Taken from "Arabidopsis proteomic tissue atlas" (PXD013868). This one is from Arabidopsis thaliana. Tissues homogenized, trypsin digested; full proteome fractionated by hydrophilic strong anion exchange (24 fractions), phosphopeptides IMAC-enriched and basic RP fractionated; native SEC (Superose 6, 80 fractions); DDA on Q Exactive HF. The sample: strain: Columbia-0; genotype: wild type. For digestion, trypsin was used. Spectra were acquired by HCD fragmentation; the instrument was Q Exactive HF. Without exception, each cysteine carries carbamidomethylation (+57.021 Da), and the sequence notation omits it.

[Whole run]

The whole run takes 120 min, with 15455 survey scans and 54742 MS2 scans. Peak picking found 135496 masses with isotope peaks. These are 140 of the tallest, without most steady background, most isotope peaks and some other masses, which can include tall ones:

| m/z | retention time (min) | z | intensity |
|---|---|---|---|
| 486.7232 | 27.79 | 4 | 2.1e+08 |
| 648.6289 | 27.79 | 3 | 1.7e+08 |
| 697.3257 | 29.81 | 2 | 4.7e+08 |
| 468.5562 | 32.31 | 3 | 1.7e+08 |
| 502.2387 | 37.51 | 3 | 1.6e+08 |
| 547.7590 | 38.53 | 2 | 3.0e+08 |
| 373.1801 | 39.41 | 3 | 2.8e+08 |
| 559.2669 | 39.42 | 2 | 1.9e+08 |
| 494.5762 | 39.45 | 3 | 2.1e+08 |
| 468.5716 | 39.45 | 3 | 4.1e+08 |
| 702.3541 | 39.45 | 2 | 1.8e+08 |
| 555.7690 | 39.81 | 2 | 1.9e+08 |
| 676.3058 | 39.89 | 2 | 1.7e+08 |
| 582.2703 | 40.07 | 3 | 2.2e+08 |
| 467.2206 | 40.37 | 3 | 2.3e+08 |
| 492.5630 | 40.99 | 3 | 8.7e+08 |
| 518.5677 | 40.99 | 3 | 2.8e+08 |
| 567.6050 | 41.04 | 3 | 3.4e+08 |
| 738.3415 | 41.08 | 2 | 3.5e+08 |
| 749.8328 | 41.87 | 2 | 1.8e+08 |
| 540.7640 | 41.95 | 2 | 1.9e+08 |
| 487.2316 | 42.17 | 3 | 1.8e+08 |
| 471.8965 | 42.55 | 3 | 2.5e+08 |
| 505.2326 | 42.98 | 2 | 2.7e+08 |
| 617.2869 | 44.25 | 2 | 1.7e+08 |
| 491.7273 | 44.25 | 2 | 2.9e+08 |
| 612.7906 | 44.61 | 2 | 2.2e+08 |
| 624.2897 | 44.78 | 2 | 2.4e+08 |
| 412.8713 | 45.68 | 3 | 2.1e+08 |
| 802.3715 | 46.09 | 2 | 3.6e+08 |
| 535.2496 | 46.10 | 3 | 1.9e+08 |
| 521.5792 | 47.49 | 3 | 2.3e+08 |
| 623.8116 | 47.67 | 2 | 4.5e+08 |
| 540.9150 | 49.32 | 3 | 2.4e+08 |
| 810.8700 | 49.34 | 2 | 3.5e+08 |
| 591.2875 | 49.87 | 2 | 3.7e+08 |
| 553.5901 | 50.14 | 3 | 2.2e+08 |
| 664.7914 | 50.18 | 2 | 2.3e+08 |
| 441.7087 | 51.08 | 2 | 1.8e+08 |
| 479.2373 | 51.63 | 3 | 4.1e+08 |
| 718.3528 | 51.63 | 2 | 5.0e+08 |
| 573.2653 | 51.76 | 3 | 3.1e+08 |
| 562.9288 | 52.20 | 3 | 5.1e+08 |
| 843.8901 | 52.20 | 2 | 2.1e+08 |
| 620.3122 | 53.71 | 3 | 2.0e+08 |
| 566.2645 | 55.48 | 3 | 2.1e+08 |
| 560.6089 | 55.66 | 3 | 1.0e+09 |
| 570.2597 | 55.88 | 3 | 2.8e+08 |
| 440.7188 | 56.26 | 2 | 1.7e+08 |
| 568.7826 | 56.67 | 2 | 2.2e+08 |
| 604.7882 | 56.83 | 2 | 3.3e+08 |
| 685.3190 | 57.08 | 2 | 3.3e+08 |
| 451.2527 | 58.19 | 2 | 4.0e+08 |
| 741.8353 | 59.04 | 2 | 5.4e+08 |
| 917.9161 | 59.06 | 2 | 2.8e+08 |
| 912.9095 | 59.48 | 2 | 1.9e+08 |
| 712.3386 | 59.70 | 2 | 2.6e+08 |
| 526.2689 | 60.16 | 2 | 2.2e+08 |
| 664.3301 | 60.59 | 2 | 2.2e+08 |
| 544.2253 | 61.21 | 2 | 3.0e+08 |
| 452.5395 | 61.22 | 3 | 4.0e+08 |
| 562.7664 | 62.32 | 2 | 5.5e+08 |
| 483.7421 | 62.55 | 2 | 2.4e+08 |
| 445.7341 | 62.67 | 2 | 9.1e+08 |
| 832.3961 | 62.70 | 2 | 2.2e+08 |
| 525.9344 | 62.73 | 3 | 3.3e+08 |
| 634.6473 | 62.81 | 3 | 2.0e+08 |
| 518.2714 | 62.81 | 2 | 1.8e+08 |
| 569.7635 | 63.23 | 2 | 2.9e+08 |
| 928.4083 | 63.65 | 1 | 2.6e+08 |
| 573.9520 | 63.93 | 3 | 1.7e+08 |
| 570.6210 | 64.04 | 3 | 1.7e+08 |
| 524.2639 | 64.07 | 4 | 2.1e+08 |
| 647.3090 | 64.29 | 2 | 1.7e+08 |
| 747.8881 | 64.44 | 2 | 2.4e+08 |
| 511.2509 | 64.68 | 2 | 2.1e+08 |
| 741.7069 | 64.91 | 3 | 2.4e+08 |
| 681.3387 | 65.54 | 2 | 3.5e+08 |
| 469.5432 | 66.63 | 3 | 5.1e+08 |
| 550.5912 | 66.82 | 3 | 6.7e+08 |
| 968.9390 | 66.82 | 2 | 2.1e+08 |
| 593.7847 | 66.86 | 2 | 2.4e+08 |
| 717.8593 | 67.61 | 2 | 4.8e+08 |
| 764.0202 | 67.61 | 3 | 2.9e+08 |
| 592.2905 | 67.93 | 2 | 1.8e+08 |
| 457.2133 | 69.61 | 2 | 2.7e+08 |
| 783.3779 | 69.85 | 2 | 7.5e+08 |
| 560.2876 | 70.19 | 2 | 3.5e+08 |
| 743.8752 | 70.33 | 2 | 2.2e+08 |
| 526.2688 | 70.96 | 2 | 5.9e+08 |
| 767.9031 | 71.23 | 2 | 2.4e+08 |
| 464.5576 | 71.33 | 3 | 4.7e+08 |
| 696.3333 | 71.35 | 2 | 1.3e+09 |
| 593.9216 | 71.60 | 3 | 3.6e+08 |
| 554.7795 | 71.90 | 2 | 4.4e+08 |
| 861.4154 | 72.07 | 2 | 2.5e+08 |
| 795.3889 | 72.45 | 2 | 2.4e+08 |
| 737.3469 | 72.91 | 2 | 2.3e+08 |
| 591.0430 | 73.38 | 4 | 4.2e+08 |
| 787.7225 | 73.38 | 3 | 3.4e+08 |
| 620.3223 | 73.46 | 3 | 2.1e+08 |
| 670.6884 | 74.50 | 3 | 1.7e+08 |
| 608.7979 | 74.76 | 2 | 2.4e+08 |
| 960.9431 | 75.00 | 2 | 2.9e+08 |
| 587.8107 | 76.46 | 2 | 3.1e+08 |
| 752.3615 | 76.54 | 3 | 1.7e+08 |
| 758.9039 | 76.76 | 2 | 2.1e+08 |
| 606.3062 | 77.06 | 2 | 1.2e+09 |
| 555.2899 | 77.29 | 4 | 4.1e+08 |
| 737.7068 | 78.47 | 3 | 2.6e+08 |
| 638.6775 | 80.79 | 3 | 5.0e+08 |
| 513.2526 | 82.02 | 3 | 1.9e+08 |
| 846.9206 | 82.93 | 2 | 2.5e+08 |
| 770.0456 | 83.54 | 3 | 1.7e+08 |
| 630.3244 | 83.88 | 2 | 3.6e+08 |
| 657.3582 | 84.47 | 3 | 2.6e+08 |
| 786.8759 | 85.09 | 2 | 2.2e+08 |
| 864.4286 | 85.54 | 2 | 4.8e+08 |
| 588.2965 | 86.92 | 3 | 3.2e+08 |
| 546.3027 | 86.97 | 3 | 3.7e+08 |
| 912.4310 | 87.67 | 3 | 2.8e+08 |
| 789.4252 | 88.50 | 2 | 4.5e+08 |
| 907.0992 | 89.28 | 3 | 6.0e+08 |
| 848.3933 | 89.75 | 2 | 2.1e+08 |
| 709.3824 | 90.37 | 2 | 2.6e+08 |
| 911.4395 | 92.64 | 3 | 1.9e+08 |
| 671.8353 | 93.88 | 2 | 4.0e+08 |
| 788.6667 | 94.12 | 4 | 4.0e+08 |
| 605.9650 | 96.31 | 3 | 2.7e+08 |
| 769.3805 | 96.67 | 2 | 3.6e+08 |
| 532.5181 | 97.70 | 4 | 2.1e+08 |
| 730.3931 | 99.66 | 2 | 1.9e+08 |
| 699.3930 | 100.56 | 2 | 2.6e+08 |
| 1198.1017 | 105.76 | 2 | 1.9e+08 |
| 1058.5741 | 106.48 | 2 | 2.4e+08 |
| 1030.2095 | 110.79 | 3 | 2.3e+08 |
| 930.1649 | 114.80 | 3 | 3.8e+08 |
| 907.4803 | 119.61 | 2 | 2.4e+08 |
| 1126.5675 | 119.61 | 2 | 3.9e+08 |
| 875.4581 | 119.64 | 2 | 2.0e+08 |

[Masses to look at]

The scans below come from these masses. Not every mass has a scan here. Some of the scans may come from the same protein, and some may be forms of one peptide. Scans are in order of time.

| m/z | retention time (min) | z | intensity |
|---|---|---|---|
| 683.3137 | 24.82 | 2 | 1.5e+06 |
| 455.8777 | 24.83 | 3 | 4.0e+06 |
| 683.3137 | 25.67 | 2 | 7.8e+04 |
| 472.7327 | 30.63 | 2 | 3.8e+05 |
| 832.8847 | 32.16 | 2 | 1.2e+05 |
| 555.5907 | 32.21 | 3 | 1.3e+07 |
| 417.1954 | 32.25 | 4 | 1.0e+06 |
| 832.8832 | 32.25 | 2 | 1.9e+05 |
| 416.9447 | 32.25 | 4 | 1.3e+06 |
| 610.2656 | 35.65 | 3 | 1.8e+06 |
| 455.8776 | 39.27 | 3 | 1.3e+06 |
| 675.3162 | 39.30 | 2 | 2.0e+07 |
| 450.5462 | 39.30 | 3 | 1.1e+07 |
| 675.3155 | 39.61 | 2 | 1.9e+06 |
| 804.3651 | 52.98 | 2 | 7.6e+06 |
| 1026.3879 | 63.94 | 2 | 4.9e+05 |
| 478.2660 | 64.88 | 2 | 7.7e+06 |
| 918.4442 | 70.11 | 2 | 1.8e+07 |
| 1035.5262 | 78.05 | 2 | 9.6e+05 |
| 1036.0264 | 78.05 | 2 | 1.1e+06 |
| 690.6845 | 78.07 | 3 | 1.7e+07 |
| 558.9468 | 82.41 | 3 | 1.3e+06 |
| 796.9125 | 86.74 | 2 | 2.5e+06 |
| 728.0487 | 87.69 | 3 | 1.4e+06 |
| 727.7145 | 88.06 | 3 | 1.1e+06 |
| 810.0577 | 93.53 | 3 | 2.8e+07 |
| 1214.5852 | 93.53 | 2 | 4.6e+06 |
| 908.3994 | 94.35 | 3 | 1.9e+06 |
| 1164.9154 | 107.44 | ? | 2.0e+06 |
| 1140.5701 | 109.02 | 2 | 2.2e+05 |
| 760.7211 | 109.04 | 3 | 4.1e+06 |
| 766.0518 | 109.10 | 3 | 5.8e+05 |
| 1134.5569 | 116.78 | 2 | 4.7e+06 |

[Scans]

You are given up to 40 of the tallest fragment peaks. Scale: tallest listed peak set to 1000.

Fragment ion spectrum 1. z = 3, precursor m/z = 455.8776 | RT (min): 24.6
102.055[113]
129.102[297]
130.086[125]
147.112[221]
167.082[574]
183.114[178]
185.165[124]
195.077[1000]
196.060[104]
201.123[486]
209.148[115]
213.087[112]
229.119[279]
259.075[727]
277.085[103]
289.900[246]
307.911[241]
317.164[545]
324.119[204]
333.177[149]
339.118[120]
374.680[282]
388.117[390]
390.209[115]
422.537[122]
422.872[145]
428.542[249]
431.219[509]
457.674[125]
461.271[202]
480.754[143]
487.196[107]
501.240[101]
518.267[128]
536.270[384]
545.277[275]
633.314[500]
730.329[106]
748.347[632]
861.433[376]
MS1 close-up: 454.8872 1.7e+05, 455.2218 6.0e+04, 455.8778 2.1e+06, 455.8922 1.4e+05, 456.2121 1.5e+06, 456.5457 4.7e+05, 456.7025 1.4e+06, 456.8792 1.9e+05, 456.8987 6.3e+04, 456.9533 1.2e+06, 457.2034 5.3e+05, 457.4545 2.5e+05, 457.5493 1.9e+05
Top hit: EM[Oxidation]EVLDGDKGEK
Match confidence: very strong
From: Protein BONZAI 2 (BON2, Q5S1W2)
Fragment annotation:
  102.06 a1
  129.10 y1-H2O
  130.09 y1-NH3
  147.11 y1
  201.12 EV-CO internal
  213.09 b2-CH4SO
  229.12 EV internal
  259.08 b2-H2O
  277.09 b2
  317.16 y6²⁺
  333.18 y3
  374.68 y7²⁺
  388.12 b3-H2O
  431.22 y8²⁺
  461.27 y4
  480.75 y9²⁺
  536.27 y10-H2O²⁺
  545.28 y10²⁺
  633.31 y6
  730.33 y7-H2O
  748.35 y7
  861.43 y8

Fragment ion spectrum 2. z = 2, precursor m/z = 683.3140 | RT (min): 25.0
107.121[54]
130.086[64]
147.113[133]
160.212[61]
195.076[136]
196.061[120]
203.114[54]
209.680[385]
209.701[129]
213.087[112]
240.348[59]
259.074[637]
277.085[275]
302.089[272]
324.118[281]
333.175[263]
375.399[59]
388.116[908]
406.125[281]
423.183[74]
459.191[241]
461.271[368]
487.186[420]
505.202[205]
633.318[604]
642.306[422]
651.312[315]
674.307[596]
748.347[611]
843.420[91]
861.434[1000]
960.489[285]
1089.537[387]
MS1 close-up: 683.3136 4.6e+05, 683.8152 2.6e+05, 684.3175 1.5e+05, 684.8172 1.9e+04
The same neutral mass as scan 1, at another charge and at about the same time. The peaks in common include scan 1's b2, y1, y3, y4, y6, y7 and y8.
Top hit: EM[Oxidation]EVLDGDKGEK
Match confidence: very strong
From: Protein BONZAI 2 (BON2, Q5S1W2)
Fragment annotation:
  130.09 y1-NH3
  147.11 y1
  213.09 b2-CH4SO
  259.07 b2-H2O
  277.09 b2
  333.18 y3
  388.12 b3-H2O
  406.13 b3
  461.27 y4
  487.19 b4-H2O
  505.20 b4
  633.32 y6
  651.31 prec-CH4SO²⁺
  674.31 prec-H2O²⁺
  748.35 y7
  843.42 y8-H2O
  861.43 y8
  960.49 y9
  1089.54 y10

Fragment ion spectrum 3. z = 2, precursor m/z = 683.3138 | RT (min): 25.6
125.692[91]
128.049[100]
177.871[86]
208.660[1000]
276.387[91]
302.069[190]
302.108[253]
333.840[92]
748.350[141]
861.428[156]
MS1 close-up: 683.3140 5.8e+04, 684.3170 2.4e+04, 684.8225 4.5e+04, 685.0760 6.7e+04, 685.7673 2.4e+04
Top hit: EM[Oxidation]EVLDGDKGEK
Match confidence: weak
From: Protein BONZAI 2 (BON2, Q5S1W2), if the peptide is right
Fragment annotation:
  748.35 y7
  861.43 y8

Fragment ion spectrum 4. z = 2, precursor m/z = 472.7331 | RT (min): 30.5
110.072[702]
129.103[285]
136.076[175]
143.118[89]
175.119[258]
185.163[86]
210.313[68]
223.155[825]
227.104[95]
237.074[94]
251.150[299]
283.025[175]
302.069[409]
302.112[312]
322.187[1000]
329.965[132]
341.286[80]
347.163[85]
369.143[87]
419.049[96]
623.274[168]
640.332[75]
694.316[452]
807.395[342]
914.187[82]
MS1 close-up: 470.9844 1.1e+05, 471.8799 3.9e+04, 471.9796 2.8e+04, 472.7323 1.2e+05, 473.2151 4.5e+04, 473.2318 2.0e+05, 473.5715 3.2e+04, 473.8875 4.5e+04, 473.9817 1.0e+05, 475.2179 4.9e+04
Top hit: HIQEDFR
Match confidence: strong
From: Histone acetyltransferase HAC1 (HAC1, Q9C5X9) (or a close relative)
Fragment annotation:
  110.07 imm H
  175.12 y1
  223.16 a2
  251.15 b2
  322.19 y2
  623.27 b5
  694.32 y5
  807.40 y6

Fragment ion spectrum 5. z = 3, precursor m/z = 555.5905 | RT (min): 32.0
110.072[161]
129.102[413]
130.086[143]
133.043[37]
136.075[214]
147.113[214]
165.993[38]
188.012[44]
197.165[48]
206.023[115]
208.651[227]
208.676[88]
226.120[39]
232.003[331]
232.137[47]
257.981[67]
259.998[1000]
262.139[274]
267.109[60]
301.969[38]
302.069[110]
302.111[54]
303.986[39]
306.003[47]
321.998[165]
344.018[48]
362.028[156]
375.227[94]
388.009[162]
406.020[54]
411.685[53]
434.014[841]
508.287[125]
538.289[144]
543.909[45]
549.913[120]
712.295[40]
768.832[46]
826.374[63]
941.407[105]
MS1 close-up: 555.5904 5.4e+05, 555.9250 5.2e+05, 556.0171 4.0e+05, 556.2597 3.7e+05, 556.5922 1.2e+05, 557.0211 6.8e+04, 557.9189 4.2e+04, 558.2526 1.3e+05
Top hit: KIEHTDDCQYLDK
Match confidence: very strong
From: Protein NRT1/ PTR FAMILY 8.3 (NPF8.3, P46032)
Fragment annotation:
  110.07 imm H
  129.10 y1-H2O
  130.09 y1-NH3
  133.04 imm C(cam)
  136.08 imm Y
  147.11 y1
  262.14 y2
  375.23 y3
  411.69 b7-NH3²⁺
  508.29 b4
  538.29 y4
  549.91 prec-NH3³⁺
  712.30 y11²⁺
  768.83 y12²⁺
  826.37 y6
  941.41 y7

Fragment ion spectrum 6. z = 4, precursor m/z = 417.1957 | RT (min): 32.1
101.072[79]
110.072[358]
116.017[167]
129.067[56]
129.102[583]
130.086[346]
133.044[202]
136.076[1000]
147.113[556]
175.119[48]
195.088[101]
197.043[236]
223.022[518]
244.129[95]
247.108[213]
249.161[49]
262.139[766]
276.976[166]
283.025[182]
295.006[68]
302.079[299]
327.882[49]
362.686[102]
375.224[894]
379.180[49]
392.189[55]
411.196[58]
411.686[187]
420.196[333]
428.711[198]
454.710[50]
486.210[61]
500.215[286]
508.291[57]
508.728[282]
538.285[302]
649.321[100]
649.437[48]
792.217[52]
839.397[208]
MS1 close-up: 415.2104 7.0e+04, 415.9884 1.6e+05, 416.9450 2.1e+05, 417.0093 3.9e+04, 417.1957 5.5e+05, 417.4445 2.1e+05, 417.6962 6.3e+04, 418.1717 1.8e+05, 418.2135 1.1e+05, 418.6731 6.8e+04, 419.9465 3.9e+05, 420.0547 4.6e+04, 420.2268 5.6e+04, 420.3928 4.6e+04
Top hit: KIEHTDDCQYLDK at M+1
Match confidence: very strong
From: Protein NRT1/ PTR FAMILY 8.3 (NPF8.3, P46032)
Fragment annotation:
  101.07 imm Q
  110.07 imm H
  129.10 y1-H2O
  130.09 y1-NH3
  133.04 imm C(cam)
  136.08 imm Y
  147.11 y1
  244.13 y2-H2O
  262.14 y2
  362.69 b6²⁺
  375.22 y3
  411.20 b7-H2O²⁺
  411.69 b7-NH3²⁺
  420.20 b7²⁺
  500.22 b8²⁺
  508.29 b4
  538.29 y4
  649.32 y5-NH3
  839.40 b7

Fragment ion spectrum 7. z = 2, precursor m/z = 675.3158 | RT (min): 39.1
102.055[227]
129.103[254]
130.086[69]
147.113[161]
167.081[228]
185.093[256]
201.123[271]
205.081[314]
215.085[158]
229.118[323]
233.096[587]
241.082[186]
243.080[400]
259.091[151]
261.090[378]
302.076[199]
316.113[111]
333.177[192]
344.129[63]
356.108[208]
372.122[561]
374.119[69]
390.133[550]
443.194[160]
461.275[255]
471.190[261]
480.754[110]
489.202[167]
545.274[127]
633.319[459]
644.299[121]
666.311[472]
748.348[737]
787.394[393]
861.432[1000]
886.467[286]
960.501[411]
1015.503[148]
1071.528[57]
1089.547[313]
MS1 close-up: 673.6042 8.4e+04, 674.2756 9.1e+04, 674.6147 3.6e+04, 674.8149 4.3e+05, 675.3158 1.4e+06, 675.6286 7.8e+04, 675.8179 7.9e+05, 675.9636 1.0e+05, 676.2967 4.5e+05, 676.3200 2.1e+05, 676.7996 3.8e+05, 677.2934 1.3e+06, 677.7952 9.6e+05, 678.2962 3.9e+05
Relative to scan 1, this peptide measures about 15.99 Da lighter. The peaks in common include scan 1's y1, y3, y4, y6, y7, y8, y9²⁺ and y10²⁺. Shifted by that mass: scan 1's b2 to 261.09.
Top hit: EMEVLDGDKGEK
Match confidence: very strong
From: Protein BONZAI 2 (BON2, Q5S1W2)
Fragment annotation:
  102.06 a1
  129.10 y1-H2O
  130.09 y1-NH3
  147.11 y1
  201.12 EV-CO internal
  229.12 EV internal
  233.10 a2
  243.08 b2-H2O
  261.09 b2
  333.18 y3
  372.12 b3-H2O
  390.13 b3
  461.28 y4
  471.19 b4-H2O
  480.75 y9²⁺
  489.20 b4
  545.27 y10²⁺
  633.32 y6
  666.31 prec-H2O²⁺
  748.35 y7
  861.43 y8
  960.50 y9
  1071.53 y10-H2O
  1089.55 y10

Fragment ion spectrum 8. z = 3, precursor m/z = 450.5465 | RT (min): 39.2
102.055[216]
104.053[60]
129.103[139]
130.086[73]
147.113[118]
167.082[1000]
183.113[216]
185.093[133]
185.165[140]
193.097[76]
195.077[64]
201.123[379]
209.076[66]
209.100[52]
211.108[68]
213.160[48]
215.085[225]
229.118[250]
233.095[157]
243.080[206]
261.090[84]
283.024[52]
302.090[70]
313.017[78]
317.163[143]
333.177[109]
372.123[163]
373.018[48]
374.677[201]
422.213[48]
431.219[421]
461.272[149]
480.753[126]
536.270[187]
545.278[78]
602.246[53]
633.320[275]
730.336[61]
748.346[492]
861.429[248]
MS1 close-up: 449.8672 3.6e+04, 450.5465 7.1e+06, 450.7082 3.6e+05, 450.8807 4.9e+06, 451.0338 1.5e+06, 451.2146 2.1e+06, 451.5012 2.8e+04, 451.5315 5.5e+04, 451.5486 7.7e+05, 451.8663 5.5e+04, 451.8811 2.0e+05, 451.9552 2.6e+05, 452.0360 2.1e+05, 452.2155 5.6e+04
Same neutral mass as scan 7, at another charge and at about the same time. The peaks in common include that scan's y1, y3, y4, y6, y7, y8, y9²⁺ and y10²⁺.
Top hit: EMEVLDGDKGEK
Match confidence: very strong
From: Protein BONZAI 2 (BON2, Q5S1W2)
Fragment annotation:
  102.06 a1
  104.05 imm M
  129.10 y1-H2O
  130.09 y1-NH3
  147.11 y1
  185.17 VL-CO internal
  201.12 EV-CO internal
  211.11 EV-H2O internal
  213.16 VL internal
  229.12 EV internal
  233.10 a2
  243.08 b2-H2O
  261.09 b2
  317.16 y6²⁺
  333.18 y3
  372.12 b3-H2O
  374.68 y7²⁺
  422.21 y8-H2O²⁺
  431.22 y8²⁺
  461.27 y4
  480.75 y9²⁺
  536.27 y10-H2O²⁺
  545.28 y10²⁺
  633.32 y6
  730.34 y7-H2O
  748.35 y7
  861.43 y8

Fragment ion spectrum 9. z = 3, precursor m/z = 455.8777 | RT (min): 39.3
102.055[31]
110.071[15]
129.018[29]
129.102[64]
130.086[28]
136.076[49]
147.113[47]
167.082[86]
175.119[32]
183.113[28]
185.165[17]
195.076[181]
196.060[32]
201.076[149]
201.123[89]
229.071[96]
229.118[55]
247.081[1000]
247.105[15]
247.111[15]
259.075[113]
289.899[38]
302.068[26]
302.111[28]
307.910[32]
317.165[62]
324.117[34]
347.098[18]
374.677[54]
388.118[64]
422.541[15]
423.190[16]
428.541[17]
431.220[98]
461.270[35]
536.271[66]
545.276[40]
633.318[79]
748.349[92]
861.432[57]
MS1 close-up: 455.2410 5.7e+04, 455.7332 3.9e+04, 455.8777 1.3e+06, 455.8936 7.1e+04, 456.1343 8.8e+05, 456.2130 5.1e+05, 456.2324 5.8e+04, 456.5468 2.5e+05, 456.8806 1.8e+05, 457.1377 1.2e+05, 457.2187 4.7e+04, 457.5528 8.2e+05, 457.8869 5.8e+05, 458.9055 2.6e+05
Same precursor as scan 1, but 15 min later. The peaks in common include scan 1's y4, y6, y6²⁺, y7, y7²⁺, y8, y8²⁺ and y10²⁺.
Top hit: EM[Oxidation]EVLDGDKGEK
Match confidence: very strong
From: Protein BONZAI 2 (BON2, Q5S1W2)
Fragment annotation:
  102.06 a1
  129.10 y1-H2O
  130.09 y1-NH3
  147.11 y1
  259.08 b2-H2O
  317.17 y6²⁺
  374.68 y7²⁺
  388.12 b3-H2O
  431.22 y8²⁺
  461.27 y4
  536.27 y10-H2O²⁺
  545.28 y10²⁺
  633.32 y6
  748.35 y7
  861.43 y8

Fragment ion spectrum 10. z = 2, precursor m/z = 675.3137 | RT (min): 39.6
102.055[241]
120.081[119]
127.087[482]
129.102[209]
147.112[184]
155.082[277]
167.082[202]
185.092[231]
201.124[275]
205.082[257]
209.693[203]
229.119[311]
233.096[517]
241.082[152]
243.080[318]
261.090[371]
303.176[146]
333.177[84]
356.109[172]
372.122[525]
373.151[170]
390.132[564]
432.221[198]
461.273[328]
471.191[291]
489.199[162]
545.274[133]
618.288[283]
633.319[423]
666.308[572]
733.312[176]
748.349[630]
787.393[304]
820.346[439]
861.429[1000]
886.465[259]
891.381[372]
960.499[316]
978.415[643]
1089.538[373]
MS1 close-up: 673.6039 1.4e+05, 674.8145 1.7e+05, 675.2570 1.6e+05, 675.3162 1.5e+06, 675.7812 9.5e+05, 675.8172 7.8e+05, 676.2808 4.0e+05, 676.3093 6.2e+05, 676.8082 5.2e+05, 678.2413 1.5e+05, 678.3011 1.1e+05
The same precursor as scan 7. Recurring here: scan 7's y3, y4, y6, y7, y8, y9, y10 and y10²⁺.
Top hit: EMEVLDGDKGEK
Match confidence: very strong
From: Protein BONZAI 2 (BON2, Q5S1W2)
Fragment annotation:
  102.06 a1
  129.10 y1-H2O
  147.11 y1
  201.12 EV-CO internal
  229.12 EV internal
  233.10 a2
  243.08 b2-H2O
  261.09 b2
  333.18 y3
  372.12 b3-H2O
  390.13 b3
  461.27 y4
  471.19 b4-H2O
  489.20 b4
  545.27 y10²⁺
  633.32 y6
  666.31 prec-H2O²⁺
  748.35 y7
  861.43 y8
  960.50 y9
  1089.54 y10

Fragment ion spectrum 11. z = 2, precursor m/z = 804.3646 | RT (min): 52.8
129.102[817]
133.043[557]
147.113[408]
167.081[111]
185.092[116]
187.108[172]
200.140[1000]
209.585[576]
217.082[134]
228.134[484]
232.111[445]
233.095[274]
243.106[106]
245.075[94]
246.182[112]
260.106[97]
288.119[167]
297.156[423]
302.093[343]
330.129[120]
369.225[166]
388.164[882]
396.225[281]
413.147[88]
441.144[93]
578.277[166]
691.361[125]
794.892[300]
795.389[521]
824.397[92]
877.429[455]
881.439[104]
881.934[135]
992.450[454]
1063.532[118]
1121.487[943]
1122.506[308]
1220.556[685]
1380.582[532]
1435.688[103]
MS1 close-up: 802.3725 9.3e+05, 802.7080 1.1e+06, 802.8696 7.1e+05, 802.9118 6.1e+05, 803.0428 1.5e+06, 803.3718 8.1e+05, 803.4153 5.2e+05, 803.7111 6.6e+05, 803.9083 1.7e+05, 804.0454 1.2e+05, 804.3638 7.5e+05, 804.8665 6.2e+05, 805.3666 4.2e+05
Top hit: NLCVEDGEINESTK
Match confidence: very strong
From: Man1-Src1p-carboxy-terminal domain protein (At5g46560, F4KHI7)
Fragment annotation:
  129.10 y1-H2O
  133.04 imm C(cam)
  147.11 y1
  200.14 a2
  217.08 ES internal
  228.13 b2
  232.11 CV-CO internal
  245.08 ED internal
  260.11 CV internal
  388.16 b3
  578.28 y5
  691.36 y6
  877.43 y8
  992.45 y9
  1121.49 y10
  1220.56 y11
  1380.58 y12

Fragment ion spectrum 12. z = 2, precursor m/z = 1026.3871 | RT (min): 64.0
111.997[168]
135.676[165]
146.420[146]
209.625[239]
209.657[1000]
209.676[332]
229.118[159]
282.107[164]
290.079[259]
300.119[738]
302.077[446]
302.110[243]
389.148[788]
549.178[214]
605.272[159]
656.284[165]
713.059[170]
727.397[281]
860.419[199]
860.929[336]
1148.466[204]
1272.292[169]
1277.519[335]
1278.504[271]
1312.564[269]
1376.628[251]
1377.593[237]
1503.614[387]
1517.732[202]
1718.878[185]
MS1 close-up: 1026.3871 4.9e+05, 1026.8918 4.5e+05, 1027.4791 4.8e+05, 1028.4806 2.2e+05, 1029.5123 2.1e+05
Top hit: CEVCPDYDVCNACFSR
Match confidence: weak
From: Histone acetyltransferase HAC1 (HAC1, Q9C5X9), if the peptide is right
Fragment annotation:
  290.08 b2
  389.15 b3
  549.18 b4
  1503.61 y12

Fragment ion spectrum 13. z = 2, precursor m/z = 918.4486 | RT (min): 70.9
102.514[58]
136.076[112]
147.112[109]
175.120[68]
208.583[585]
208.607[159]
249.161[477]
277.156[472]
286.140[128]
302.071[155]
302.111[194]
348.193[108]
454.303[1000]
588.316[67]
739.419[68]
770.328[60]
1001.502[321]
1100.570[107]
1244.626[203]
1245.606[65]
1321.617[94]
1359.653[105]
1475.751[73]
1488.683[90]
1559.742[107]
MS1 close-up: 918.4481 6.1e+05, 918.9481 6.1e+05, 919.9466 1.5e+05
Top hit: LYAEDGSVDFNGNPPLK
Match confidence: very strong
From: Protein NRT1/ PTR FAMILY 8.3 (NPF8.3, P46032)
Fragment annotation:
  136.08 imm Y
  147.11 y1
  249.16 a2
  277.16 b2
  348.19 b3
  454.30 y4
  739.42 y7
  1001.50 y9
  1100.57 y10
  1244.63 y12
  1359.65 y13
  1488.68 y14
  1559.74 y15

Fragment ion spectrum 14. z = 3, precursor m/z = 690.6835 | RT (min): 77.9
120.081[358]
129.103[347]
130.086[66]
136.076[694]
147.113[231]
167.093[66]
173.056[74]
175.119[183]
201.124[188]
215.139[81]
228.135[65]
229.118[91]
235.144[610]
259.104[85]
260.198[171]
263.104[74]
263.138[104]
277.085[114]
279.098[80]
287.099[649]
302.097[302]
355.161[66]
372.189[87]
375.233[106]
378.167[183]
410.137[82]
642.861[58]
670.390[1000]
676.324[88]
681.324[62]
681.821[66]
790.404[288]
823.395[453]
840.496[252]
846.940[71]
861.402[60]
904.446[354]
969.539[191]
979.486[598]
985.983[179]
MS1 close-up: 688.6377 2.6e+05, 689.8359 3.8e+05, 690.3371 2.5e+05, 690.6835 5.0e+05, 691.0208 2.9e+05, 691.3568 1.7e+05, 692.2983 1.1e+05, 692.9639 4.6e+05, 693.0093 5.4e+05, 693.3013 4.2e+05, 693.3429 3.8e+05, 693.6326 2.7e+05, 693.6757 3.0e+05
Top hit: VYDIDTQFQNSKEELLK
Match confidence: strong
From: Protein BONZAI 2 (BON2, Q5S1W2)
Fragment annotation:
  120.08 imm F
  129.10 y1-H2O
  130.09 y1-NH3
  136.08 imm Y
  147.11 y1
  235.14 a2
  260.20 y2
  263.14 b2
  378.17 b3
  790.40 y13²⁺
  846.94 y14²⁺
  904.45 y15²⁺
  985.98 y16²⁺
Apparently also in the isolation window: FDM[Oxidation]EGLPADLVR, 2+, precursor 689.84. Ions: y1 175.12, b2 263.10, b3 410.14, y6 670.39, y8 840.50, y9 969.54

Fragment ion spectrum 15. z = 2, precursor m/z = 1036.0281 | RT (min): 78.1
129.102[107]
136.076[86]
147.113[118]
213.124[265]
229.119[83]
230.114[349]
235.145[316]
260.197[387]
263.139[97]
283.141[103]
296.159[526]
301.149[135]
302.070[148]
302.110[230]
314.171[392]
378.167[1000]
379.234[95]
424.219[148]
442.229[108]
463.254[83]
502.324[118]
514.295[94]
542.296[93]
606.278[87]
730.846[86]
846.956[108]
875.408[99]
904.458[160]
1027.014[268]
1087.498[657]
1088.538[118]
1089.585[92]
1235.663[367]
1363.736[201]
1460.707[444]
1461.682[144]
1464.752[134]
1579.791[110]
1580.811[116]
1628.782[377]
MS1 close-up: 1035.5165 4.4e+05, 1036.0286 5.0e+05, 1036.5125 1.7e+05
Top hit: VYDIDTQFQNSKEELLK at M+1
Match confidence: very strong
From: Protein BONZAI 2 (BON2, Q5S1W2)
Fragment annotation:
  129.10 y1-H2O
  136.08 imm Y
  147.11 y1
  229.12 DI internal
  230.11 TQ internal
  235.15 a2
  260.20 y2
  263.14 b2
  378.17 b3
  502.32 y4
  606.28 b5
  904.46 y15²⁺
  1027.01 prec-NH3²⁺
  1235.66 y10
  1579.79 y13

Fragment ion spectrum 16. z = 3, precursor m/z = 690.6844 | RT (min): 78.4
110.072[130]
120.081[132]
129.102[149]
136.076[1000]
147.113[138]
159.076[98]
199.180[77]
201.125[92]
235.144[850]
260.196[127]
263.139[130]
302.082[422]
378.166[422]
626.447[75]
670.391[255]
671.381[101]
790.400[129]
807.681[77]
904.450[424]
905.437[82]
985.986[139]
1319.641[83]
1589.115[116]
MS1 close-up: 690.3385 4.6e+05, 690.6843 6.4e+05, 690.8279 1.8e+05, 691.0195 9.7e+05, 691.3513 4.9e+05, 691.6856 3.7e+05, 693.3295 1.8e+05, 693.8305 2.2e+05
Same precursor as scan 14. Recurring here: that scan's b2, b3, y1, y2, y13²⁺, y15²⁺ and y16²⁺.
Top hit: VYDIDTQFQNSKEELLK
Match confidence: strong
From: Protein BONZAI 2 (BON2, Q5S1W2)
Fragment annotation:
  120.08 imm F
  129.10 y1-H2O
  136.08 imm Y
  147.11 y1
  235.14 a2
  260.20 y2
  263.14 b2
  378.17 b3
  790.40 y13²⁺
  904.45 y15²⁺
  985.99 y16²⁺

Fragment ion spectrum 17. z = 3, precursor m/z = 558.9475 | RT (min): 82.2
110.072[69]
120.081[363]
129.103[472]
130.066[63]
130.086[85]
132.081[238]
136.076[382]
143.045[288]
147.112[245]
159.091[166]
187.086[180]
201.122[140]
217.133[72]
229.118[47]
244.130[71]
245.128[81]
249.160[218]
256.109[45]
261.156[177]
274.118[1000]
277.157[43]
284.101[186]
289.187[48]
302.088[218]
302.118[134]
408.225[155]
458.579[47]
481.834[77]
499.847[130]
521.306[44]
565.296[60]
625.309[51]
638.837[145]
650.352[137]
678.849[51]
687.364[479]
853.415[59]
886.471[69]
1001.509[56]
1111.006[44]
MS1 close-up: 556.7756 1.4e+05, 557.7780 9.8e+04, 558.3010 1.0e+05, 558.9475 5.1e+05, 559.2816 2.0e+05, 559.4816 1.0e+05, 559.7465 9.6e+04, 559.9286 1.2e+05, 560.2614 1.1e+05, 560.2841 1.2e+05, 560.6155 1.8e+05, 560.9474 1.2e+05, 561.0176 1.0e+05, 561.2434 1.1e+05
Top hit: DWPFKDHVEIFNK
Match confidence: very strong
From: Protein CDC73 homolog (CDC73, Q9LJ87)
Fragment annotation:
  110.07 imm H
  120.08 imm F
  129.10 y1-H2O
  130.09 y1-NH3
  147.11 y1
  159.09 imm W
  201.12 VE-CO internal
  217.13 PF-CO internal
  229.12 VE internal
  244.13 y2-NH3
  245.13 PF internal
  261.16 y2
  274.12 a2
  284.10 b2-H2O
  302.12 b2
  408.23 y3
  458.58 y11³⁺
  521.31 y4
  565.30 y9²⁺
  625.31 b10-H2O²⁺
  638.84 y10²⁺
  650.35 y5
  678.85 y11-NH3²⁺
  687.36 y11²⁺
  886.47 y7
  1001.51 y8

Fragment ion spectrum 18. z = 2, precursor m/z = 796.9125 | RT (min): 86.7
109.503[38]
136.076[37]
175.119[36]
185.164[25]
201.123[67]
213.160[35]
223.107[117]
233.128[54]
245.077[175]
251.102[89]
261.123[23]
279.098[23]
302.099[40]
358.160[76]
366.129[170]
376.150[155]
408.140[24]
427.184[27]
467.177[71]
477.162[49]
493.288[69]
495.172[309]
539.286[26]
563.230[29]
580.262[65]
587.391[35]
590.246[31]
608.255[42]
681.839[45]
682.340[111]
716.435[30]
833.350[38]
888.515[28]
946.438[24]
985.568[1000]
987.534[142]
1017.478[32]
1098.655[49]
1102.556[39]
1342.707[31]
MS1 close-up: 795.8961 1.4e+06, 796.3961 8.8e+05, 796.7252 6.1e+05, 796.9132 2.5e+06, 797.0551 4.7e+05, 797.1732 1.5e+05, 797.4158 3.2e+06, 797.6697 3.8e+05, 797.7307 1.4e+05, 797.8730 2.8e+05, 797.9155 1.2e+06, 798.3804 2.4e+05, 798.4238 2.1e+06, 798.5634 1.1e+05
Top hit: SYDEIPTAESLVIR
Match confidence: very strong
From: Histone acetyltransferase HAC1 (HAC1, Q9C5X9)
Fragment annotation:
  136.08 imm Y
  175.12 y1
  185.16 LV-CO internal
  201.12 SL internal
  213.16 LV internal
  223.11 a2
  245.08 DE internal
  251.10 b2
  279.10 YD internal
  358.16 DEI internal
  366.13 b3
  408.14 YDE internal
  467.18 a4
  477.16 b4-H2O
  493.29 y9²⁺
  495.17 b4
  580.26 a5
  587.39 y5
  590.25 b5-H2O
  608.26 b5
  716.44 y6
  888.52 y8
  985.57 y9
  1098.66 y10

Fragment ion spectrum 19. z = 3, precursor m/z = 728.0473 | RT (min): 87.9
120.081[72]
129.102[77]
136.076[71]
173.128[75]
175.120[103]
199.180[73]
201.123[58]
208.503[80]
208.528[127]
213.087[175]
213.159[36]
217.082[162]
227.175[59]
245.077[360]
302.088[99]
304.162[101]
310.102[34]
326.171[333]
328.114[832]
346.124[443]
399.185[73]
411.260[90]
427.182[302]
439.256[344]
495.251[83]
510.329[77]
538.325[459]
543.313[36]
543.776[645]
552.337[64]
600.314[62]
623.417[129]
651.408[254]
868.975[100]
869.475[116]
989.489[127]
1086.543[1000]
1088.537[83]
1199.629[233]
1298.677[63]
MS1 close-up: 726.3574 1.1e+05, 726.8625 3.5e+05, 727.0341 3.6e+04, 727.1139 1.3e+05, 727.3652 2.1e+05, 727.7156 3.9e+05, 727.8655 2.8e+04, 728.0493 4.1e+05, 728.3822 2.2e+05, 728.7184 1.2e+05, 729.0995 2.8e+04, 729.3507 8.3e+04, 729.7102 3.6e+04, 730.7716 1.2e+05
Top hit: DETVPDLLVLPPGSDLHAHR at M+1
Match confidence: strong
From: 25S rRNA (cytosine-C(5))-methyltransferase NSUN5 (NSUN5, Q8GYE8)
Fragment annotation:
  173.13 TV-CO internal
  175.12 y1
  199.18 LL-CO internal
  201.12 TV internal
  213.09 PD internal
  213.16 LV internal
  217.08 a2
  227.18 LL internal
  245.08 b2
  326.17 PDL internal
  328.11 b3-H2O
  346.12 b3
  427.18 b4-H2O
  439.26 PDLL internal
  495.25 y9²⁺
  538.33 PDLLV internal
  543.78 y10²⁺
  600.31 y11²⁺
  651.41 PDLLVL internal
  868.98 y16²⁺
  869.48 y16²⁺+i
  989.49 y9
  1086.54 y10
  1199.63 y11

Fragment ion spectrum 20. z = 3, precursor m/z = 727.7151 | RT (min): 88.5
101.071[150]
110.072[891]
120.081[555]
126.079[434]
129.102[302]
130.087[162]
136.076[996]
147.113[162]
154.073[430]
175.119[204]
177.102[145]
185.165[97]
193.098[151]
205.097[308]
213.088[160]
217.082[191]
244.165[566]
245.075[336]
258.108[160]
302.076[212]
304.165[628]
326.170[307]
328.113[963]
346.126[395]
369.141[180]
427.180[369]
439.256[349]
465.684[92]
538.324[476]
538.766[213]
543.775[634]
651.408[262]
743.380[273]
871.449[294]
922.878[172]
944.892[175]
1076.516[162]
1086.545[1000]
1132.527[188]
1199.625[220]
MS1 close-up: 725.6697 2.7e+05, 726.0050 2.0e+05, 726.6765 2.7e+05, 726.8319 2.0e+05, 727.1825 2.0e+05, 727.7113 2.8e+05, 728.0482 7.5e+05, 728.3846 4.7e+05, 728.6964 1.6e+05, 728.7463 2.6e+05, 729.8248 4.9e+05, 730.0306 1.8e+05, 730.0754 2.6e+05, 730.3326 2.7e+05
Top hit: DETVPDLLVLPPGSDLHAHR
Match confidence: strong
From: 25S rRNA (cytosine-C(5))-methyltransferase NSUN5 (NSUN5, Q8GYE8)
Fragment annotation:
  110.07 imm H
  175.12 y1
  217.08 a2
  245.08 b2
  326.17 PDL internal
  328.11 b3-H2O
  346.13 b3
  427.18 b4-H2O
  439.26 PDLL internal
  538.32 PDLLV internal
  543.78 y10²⁺
  651.41 PDLLVL internal
  1086.55 y10
  1199.63 y11

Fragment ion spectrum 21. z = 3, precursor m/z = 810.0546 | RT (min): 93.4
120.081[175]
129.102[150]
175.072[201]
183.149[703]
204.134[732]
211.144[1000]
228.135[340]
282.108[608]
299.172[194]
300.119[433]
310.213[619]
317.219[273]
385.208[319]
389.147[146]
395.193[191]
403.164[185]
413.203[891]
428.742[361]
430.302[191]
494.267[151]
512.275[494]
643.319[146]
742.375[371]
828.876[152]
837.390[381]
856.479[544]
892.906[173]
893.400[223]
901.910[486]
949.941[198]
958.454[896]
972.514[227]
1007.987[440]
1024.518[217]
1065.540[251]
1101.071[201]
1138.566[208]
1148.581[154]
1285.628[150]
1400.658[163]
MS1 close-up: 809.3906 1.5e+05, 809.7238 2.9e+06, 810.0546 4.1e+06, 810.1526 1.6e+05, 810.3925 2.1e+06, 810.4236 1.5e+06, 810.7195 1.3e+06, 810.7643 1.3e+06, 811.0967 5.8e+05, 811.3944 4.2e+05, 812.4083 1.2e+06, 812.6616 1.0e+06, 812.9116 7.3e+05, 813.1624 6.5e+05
Top hit: DSPLVIECLDFNGNGNHDLIGK at M+1
Match confidence: very strong
From: Protein BONZAI 2 (BON2, Q5S1W2)
Fragment annotation:
  120.08 imm F
  129.10 y1-H2O
  175.07 a2
  183.15 PL-CO internal
  204.13 y2
  211.14 PL internal
  282.11 b3-H2O
  300.12 b3
  310.21 PLV internal
  317.22 y3
  385.21 a4
  389.15 CLD internal
  395.19 b4-H2O
  403.16 IEC internal
  413.20 b4
  430.30 y4
  494.27 b5-H2O
  512.28 b5
  643.32 y12²⁺
  742.38 y20³⁺
  828.88 y15-NH3²⁺
  837.39 y15²⁺
  892.91 y16-H2O²⁺
  893.40 y16-NH3²⁺
  901.91 y16²⁺
  949.94 y17-NH3²⁺
  958.45 y17²⁺
  1007.99 y18²⁺
  1024.52 y10
  1138.57 y11
  1285.63 y12
  1400.66 y13

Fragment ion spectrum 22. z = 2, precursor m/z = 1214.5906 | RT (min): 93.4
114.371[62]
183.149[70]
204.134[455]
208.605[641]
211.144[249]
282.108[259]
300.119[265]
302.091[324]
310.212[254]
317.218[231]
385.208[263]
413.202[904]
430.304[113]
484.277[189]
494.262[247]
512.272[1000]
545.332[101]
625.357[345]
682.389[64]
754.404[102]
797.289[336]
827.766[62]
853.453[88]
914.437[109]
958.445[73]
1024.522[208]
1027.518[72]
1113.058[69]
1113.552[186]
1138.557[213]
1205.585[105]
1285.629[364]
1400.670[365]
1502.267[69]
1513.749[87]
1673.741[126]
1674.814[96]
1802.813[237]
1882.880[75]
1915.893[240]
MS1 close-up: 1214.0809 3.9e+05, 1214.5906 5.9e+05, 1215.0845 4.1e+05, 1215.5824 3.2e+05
Top hit: DSPLVIECLDFNGNGNHDLIGK at M+1
Match confidence: very strong
From: Protein BONZAI 2 (BON2, Q5S1W2)
Fragment annotation:
  183.15 PL-CO internal
  204.13 y2
  211.14 PL internal
  282.11 b3-H2O
  300.12 b3
  310.21 PLV internal
  317.22 y3
  385.21 a4
  413.20 b4
  430.30 y4
  484.28 a5
  494.26 b5-H2O
  512.27 b5
  545.33 y5
  625.36 b6
  682.39 y6
  754.40 b7
  853.45 y8
  914.44 b8
  958.45 y17²⁺
  1024.52 y10
  1027.52 b9
  1113.06 y20²⁺
  1113.55 y20²⁺+i
  1138.56 y11
  1205.59 prec-NH3²⁺
  1285.63 y12
  1400.67 y13
  1513.75 y14
  1673.74 y15
  1802.81 y16
  1915.89 y17

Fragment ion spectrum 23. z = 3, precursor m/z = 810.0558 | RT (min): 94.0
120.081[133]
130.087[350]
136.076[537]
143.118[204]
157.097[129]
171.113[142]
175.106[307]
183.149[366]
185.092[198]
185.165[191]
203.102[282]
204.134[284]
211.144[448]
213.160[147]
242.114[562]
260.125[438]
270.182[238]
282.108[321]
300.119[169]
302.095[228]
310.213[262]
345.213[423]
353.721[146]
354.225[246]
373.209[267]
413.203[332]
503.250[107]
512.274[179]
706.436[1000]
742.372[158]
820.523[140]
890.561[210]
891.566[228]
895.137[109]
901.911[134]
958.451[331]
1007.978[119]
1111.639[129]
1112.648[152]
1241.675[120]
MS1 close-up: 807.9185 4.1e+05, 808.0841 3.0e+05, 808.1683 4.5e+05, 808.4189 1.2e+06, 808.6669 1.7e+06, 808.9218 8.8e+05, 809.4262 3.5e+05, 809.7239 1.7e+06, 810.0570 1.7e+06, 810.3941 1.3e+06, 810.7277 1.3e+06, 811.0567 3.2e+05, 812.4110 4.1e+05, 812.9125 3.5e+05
Top hit: DSPLVIECLDFNGNGNHDLIGK at M+1
Match confidence: weak
From: Protein BONZAI 2 (BON2, Q5S1W2), if the peptide is right
Fragment annotation:
  120.08 imm F
  130.09 y1-NH3
  204.13 y2
  282.11 b3-H2O
  300.12 b3
  310.21 PLV internal
  413.20 b4
  512.27 b5
  742.37 y20³⁺
  901.91 y16²⁺
  958.45 y17²⁺
  1007.98 y18²⁺

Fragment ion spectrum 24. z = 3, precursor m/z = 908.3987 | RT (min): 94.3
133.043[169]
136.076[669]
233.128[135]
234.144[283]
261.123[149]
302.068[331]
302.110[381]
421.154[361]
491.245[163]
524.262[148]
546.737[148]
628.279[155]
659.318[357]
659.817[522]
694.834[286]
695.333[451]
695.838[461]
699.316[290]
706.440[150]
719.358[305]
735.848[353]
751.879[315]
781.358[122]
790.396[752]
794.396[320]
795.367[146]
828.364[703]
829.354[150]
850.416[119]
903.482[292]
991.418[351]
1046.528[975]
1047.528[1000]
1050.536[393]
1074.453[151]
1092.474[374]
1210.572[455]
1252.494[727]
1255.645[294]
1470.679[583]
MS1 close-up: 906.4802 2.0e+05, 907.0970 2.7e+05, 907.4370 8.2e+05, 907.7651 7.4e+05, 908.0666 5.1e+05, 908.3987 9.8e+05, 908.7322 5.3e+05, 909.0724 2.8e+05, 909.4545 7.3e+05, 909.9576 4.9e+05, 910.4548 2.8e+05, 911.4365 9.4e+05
Top hit: RNDGGQAEYTCPYCFIAEVEQSK at M+1
Match confidence: very strong
From: Histone acetyltransferase HAC1 (HAC1, Q9C5X9)
Fragment annotation:
  133.04 imm C(cam)
  136.08 imm Y
  233.13 PY-CO internal
  234.14 y2
  261.12 PY internal
  421.15 CPY internal
  491.25 y4
  546.74 b10²⁺
  628.28 b6
  699.32 b7
  719.36 y6
  735.85 y12²⁺
  790.40 y7
  828.36 b8
  903.48 y8
  991.42 b9
  1050.54 y9
  1074.45 b10-H2O
  1092.47 b10
  1210.57 y10
  1252.49 b11
  1470.68 y12

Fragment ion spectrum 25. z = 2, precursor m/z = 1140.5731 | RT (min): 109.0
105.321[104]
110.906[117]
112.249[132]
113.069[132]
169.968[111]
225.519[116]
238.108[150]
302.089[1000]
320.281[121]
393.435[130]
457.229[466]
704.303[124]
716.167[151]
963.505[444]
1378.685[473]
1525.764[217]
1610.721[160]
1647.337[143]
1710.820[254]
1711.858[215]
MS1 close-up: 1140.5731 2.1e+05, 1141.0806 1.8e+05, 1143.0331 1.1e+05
Top hit: ILDDIGGAFGMGAVGGSAFHFIK
Match confidence: weak
From: Mitochondrial import inner membrane translocase subunit TIM17-2 (TIM17-2, Q9SP35), if the peptide is right
Fragment annotation:
  457.23 b4
  963.51 y9
  1378.69 y14
  1525.76 y15
  1710.82 y18

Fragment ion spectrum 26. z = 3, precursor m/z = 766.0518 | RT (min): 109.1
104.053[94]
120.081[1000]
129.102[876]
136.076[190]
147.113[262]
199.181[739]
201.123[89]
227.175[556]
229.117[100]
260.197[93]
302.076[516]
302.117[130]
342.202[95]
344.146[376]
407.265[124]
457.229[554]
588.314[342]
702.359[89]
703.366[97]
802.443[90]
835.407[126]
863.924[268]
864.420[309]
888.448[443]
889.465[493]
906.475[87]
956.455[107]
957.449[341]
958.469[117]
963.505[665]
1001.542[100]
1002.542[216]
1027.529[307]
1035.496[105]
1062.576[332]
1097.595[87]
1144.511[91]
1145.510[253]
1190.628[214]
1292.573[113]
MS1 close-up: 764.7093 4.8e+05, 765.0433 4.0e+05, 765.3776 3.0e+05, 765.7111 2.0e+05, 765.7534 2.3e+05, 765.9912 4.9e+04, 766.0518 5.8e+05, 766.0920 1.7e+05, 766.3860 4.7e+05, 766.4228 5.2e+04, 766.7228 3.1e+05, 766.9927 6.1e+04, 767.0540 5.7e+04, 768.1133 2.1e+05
Top hit: ILDDIGGAFGM[Oxidation]GAVGGSAFHFIK
Match confidence: very strong
From: Mitochondrial import inner membrane translocase subunit TIM17-2 (TIM17-2, Q9SP35)
Fragment annotation:
  104.05 imm M
  120.08 imm F
  129.10 y1-H2O
  147.11 y1
  199.18 a2
  201.12 LD-CO internal
  227.18 b2
  229.12 LD internal
  260.20 y2
  342.20 b3
  344.15 LDD internal
  407.27 y3
  457.23 b4
  835.41 y17²⁺
  863.92 y18²⁺
  864.42 y18²⁺+i
  889.47 y8-NH3
  906.48 y8
  963.51 y9
  1035.50 y21²⁺
  1062.58 y10
  1190.63 y12
Apparently also in the isolation window: IADAHSDFVMGFISVNPASWK, 3+, precursor 764.71. Ions: y5 588.31, y6 702.36, y9 1001.54, b11 1144.51

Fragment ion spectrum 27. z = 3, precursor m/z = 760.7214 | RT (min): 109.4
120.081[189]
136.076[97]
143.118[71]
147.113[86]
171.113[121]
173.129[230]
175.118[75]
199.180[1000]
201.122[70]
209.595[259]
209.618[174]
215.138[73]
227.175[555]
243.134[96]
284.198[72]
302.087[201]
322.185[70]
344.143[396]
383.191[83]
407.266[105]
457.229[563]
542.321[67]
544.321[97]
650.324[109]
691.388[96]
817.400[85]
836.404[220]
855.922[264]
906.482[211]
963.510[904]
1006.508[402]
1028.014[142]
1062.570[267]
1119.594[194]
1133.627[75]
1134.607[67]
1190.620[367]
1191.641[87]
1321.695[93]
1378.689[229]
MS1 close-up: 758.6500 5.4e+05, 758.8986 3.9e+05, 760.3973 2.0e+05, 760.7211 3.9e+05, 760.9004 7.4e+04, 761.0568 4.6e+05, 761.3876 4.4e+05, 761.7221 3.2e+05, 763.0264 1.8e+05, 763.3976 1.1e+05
Against scan 26, this peptide measures about 15.99 Da lighter. Recurring here: scan 26's b2, b4, y1, y3, y8, y9, y10 and y12. Shifted by that mass, divided by the ion's charge: scan 26's y18²⁺ to 855.92.
Top hit: ILDDIGGAFGMGAVGGSAFHFIK
Match confidence: very strong
From: Mitochondrial import inner membrane translocase subunit TIM17-2 (TIM17-2, Q9SP35)
Fragment annotation:
  120.08 imm F
  143.12 IG-CO internal
  147.11 y1
  171.11 IG internal
  199.18 a2
  227.18 b2
  344.14 LDD internal
  407.27 y3
  457.23 b4
  544.32 y4
  691.39 y5
  855.92 y18²⁺
  906.48 y8
  963.51 y9
  1062.57 y10
  1133.63 y11
  1190.62 y12
  1378.69 y14

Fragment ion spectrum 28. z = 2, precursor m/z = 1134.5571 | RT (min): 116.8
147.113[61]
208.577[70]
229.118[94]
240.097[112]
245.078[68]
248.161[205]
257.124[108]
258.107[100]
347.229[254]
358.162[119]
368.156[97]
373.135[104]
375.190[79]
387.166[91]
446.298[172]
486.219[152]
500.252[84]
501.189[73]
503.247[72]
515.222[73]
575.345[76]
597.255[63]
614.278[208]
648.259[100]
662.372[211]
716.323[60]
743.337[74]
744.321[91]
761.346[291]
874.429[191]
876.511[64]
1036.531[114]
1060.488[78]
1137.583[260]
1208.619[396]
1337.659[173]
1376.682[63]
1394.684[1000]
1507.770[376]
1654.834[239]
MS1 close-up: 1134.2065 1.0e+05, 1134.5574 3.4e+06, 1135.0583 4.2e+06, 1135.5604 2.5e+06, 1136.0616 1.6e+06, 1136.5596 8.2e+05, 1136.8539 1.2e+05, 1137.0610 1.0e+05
Top hit: LDEQQFLGEATCTLSEVVTK
Match confidence: very strong
From: Protein BONZAI 2 (BON2, Q5S1W2)
Fragment annotation:
  147.11 y1
  229.12 b2
  240.10 EQ-H2O internal
  245.08 DE internal
  248.16 y2
  257.12 QQ internal
  258.11 EQ internal
  347.23 y3
  358.16 b3
  373.14 DEQ internal
  446.30 y4
  486.22 b4
  575.35 y5
  597.26 b5-NH3
  614.28 b5
  662.37 y6
  743.34 b6-H2O
  744.32 b6-NH3
  761.35 b6
  874.43 b7
  876.51 y8
  1036.53 y9
  1060.49 b9
  1137.58 y10
  1208.62 y11
  1337.66 y12
  1376.68 y13-H2O
  1394.68 y13
  1507.77 y14
  1654.83 y15

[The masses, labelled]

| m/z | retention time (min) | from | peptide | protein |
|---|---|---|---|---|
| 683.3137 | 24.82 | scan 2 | EM[Oxidation]EVLDGDKGEK | BON2 |
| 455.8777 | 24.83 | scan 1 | EM[Oxidation]EVLDGDKGEK | BON2 |
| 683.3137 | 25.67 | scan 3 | EM[Oxidation]EVLDGDKGEK (uncertain) | BON2, if the peptide is right |
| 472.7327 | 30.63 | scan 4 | HIQEDFR | HAC1 (or a close relative) |
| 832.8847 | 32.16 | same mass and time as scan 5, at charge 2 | KIEHTDDCQYLDK | NPF8.3 |
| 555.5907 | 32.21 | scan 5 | KIEHTDDCQYLDK | NPF8.3 |
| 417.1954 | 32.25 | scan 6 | KIEHTDDCQYLDK at M+1 | NPF8.3 |
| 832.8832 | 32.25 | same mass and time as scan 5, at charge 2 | KIEHTDDCQYLDK | NPF8.3 |
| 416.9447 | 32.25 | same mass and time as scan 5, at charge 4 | KIEHTDDCQYLDK | NPF8.3 |
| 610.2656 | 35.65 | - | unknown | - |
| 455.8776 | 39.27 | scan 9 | EM[Oxidation]EVLDGDKGEK | BON2 |
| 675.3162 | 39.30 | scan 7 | EMEVLDGDKGEK | BON2 |
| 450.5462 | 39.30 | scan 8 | EMEVLDGDKGEK | BON2 |
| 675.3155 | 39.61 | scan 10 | EMEVLDGDKGEK | BON2 |
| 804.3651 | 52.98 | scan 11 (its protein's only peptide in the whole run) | NLCVEDGEINESTK | Man1-Src1p-carboxy-terminal domain protein (F4KHI7) (rests on one peptide) |
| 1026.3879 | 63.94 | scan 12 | CEVCPDYDVCNACFSR (uncertain) | HAC1, if the peptide is right |
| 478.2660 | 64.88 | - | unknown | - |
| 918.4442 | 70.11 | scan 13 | LYAEDGSVDFNGNPPLK | NPF8.3 |
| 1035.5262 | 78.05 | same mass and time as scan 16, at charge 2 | VYDIDTQFQNSKEELLK | BON2 |
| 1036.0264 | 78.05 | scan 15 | VYDIDTQFQNSKEELLK at M+1 | BON2 |
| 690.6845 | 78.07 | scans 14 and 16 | VYDIDTQFQNSKEELLK | BON2 |
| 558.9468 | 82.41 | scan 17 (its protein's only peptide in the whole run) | DWPFKDHVEIFNK | CDC73 (rests on one peptide) |
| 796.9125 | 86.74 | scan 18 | SYDEIPTAESLVIR | HAC1 |
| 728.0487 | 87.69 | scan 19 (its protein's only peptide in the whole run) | DETVPDLLVLPPGSDLHAHR at M+1 | NSUN5 (rests on one peptide) |
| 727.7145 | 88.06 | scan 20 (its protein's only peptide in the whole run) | DETVPDLLVLPPGSDLHAHR | NSUN5 (rests on one peptide) |
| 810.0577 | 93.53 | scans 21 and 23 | DSPLVIECLDFNGNGNHDLIGK at M+1 | BON2 |
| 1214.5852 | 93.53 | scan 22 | DSPLVIECLDFNGNGNHDLIGK at M+1 | BON2 |
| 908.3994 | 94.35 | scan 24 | RNDGGQAEYTCPYCFIAEVEQSK at M+1 | HAC1 |
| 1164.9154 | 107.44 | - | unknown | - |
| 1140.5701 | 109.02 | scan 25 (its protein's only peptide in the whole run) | ILDDIGGAFGMGAVGGSAFHFIK (uncertain) | TIM17-2, if the peptide is right (rests on one peptide) |
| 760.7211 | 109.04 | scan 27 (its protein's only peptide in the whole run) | ILDDIGGAFGMGAVGGSAFHFIK | TIM17-2 (rests on one peptide) |
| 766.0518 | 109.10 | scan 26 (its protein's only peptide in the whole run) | ILDDIGGAFGM[Oxidation]GAVGGSAFHFIK | TIM17-2 (rests on one peptide) |
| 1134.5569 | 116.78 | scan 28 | LDEQQFLGEATCTLSEVVTK | BON2 |

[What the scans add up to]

- Scans 1, 2, 7, 8, 9, 10, 14, 15, 16, 21, 22 and 28: 4 peptides of Protein BONZAI 2 (BON2, Q5S1W2). These scans cover residues 119-155, 260-281 and 515-526 of its 586 residues. Scans 3 and 23 may belong here too.
- Scans 4, 18 and 24: 3 peptides of Histone acetyltransferase HAC1 (HAC1, Q9C5X9). These scans cover residues 575-581, 1050-1072 and 1118-1131 of its 1697 residues. 1 of the peptides could also come from a close relative. Scan 12 may belong here too.
- Scans 5, 6 and 13: 2 peptides of Protein NRT1/ PTR FAMILY 8.3 (NPF8.3, P46032). These scans cover residues 23-39 and 303-315 of its 585 residues.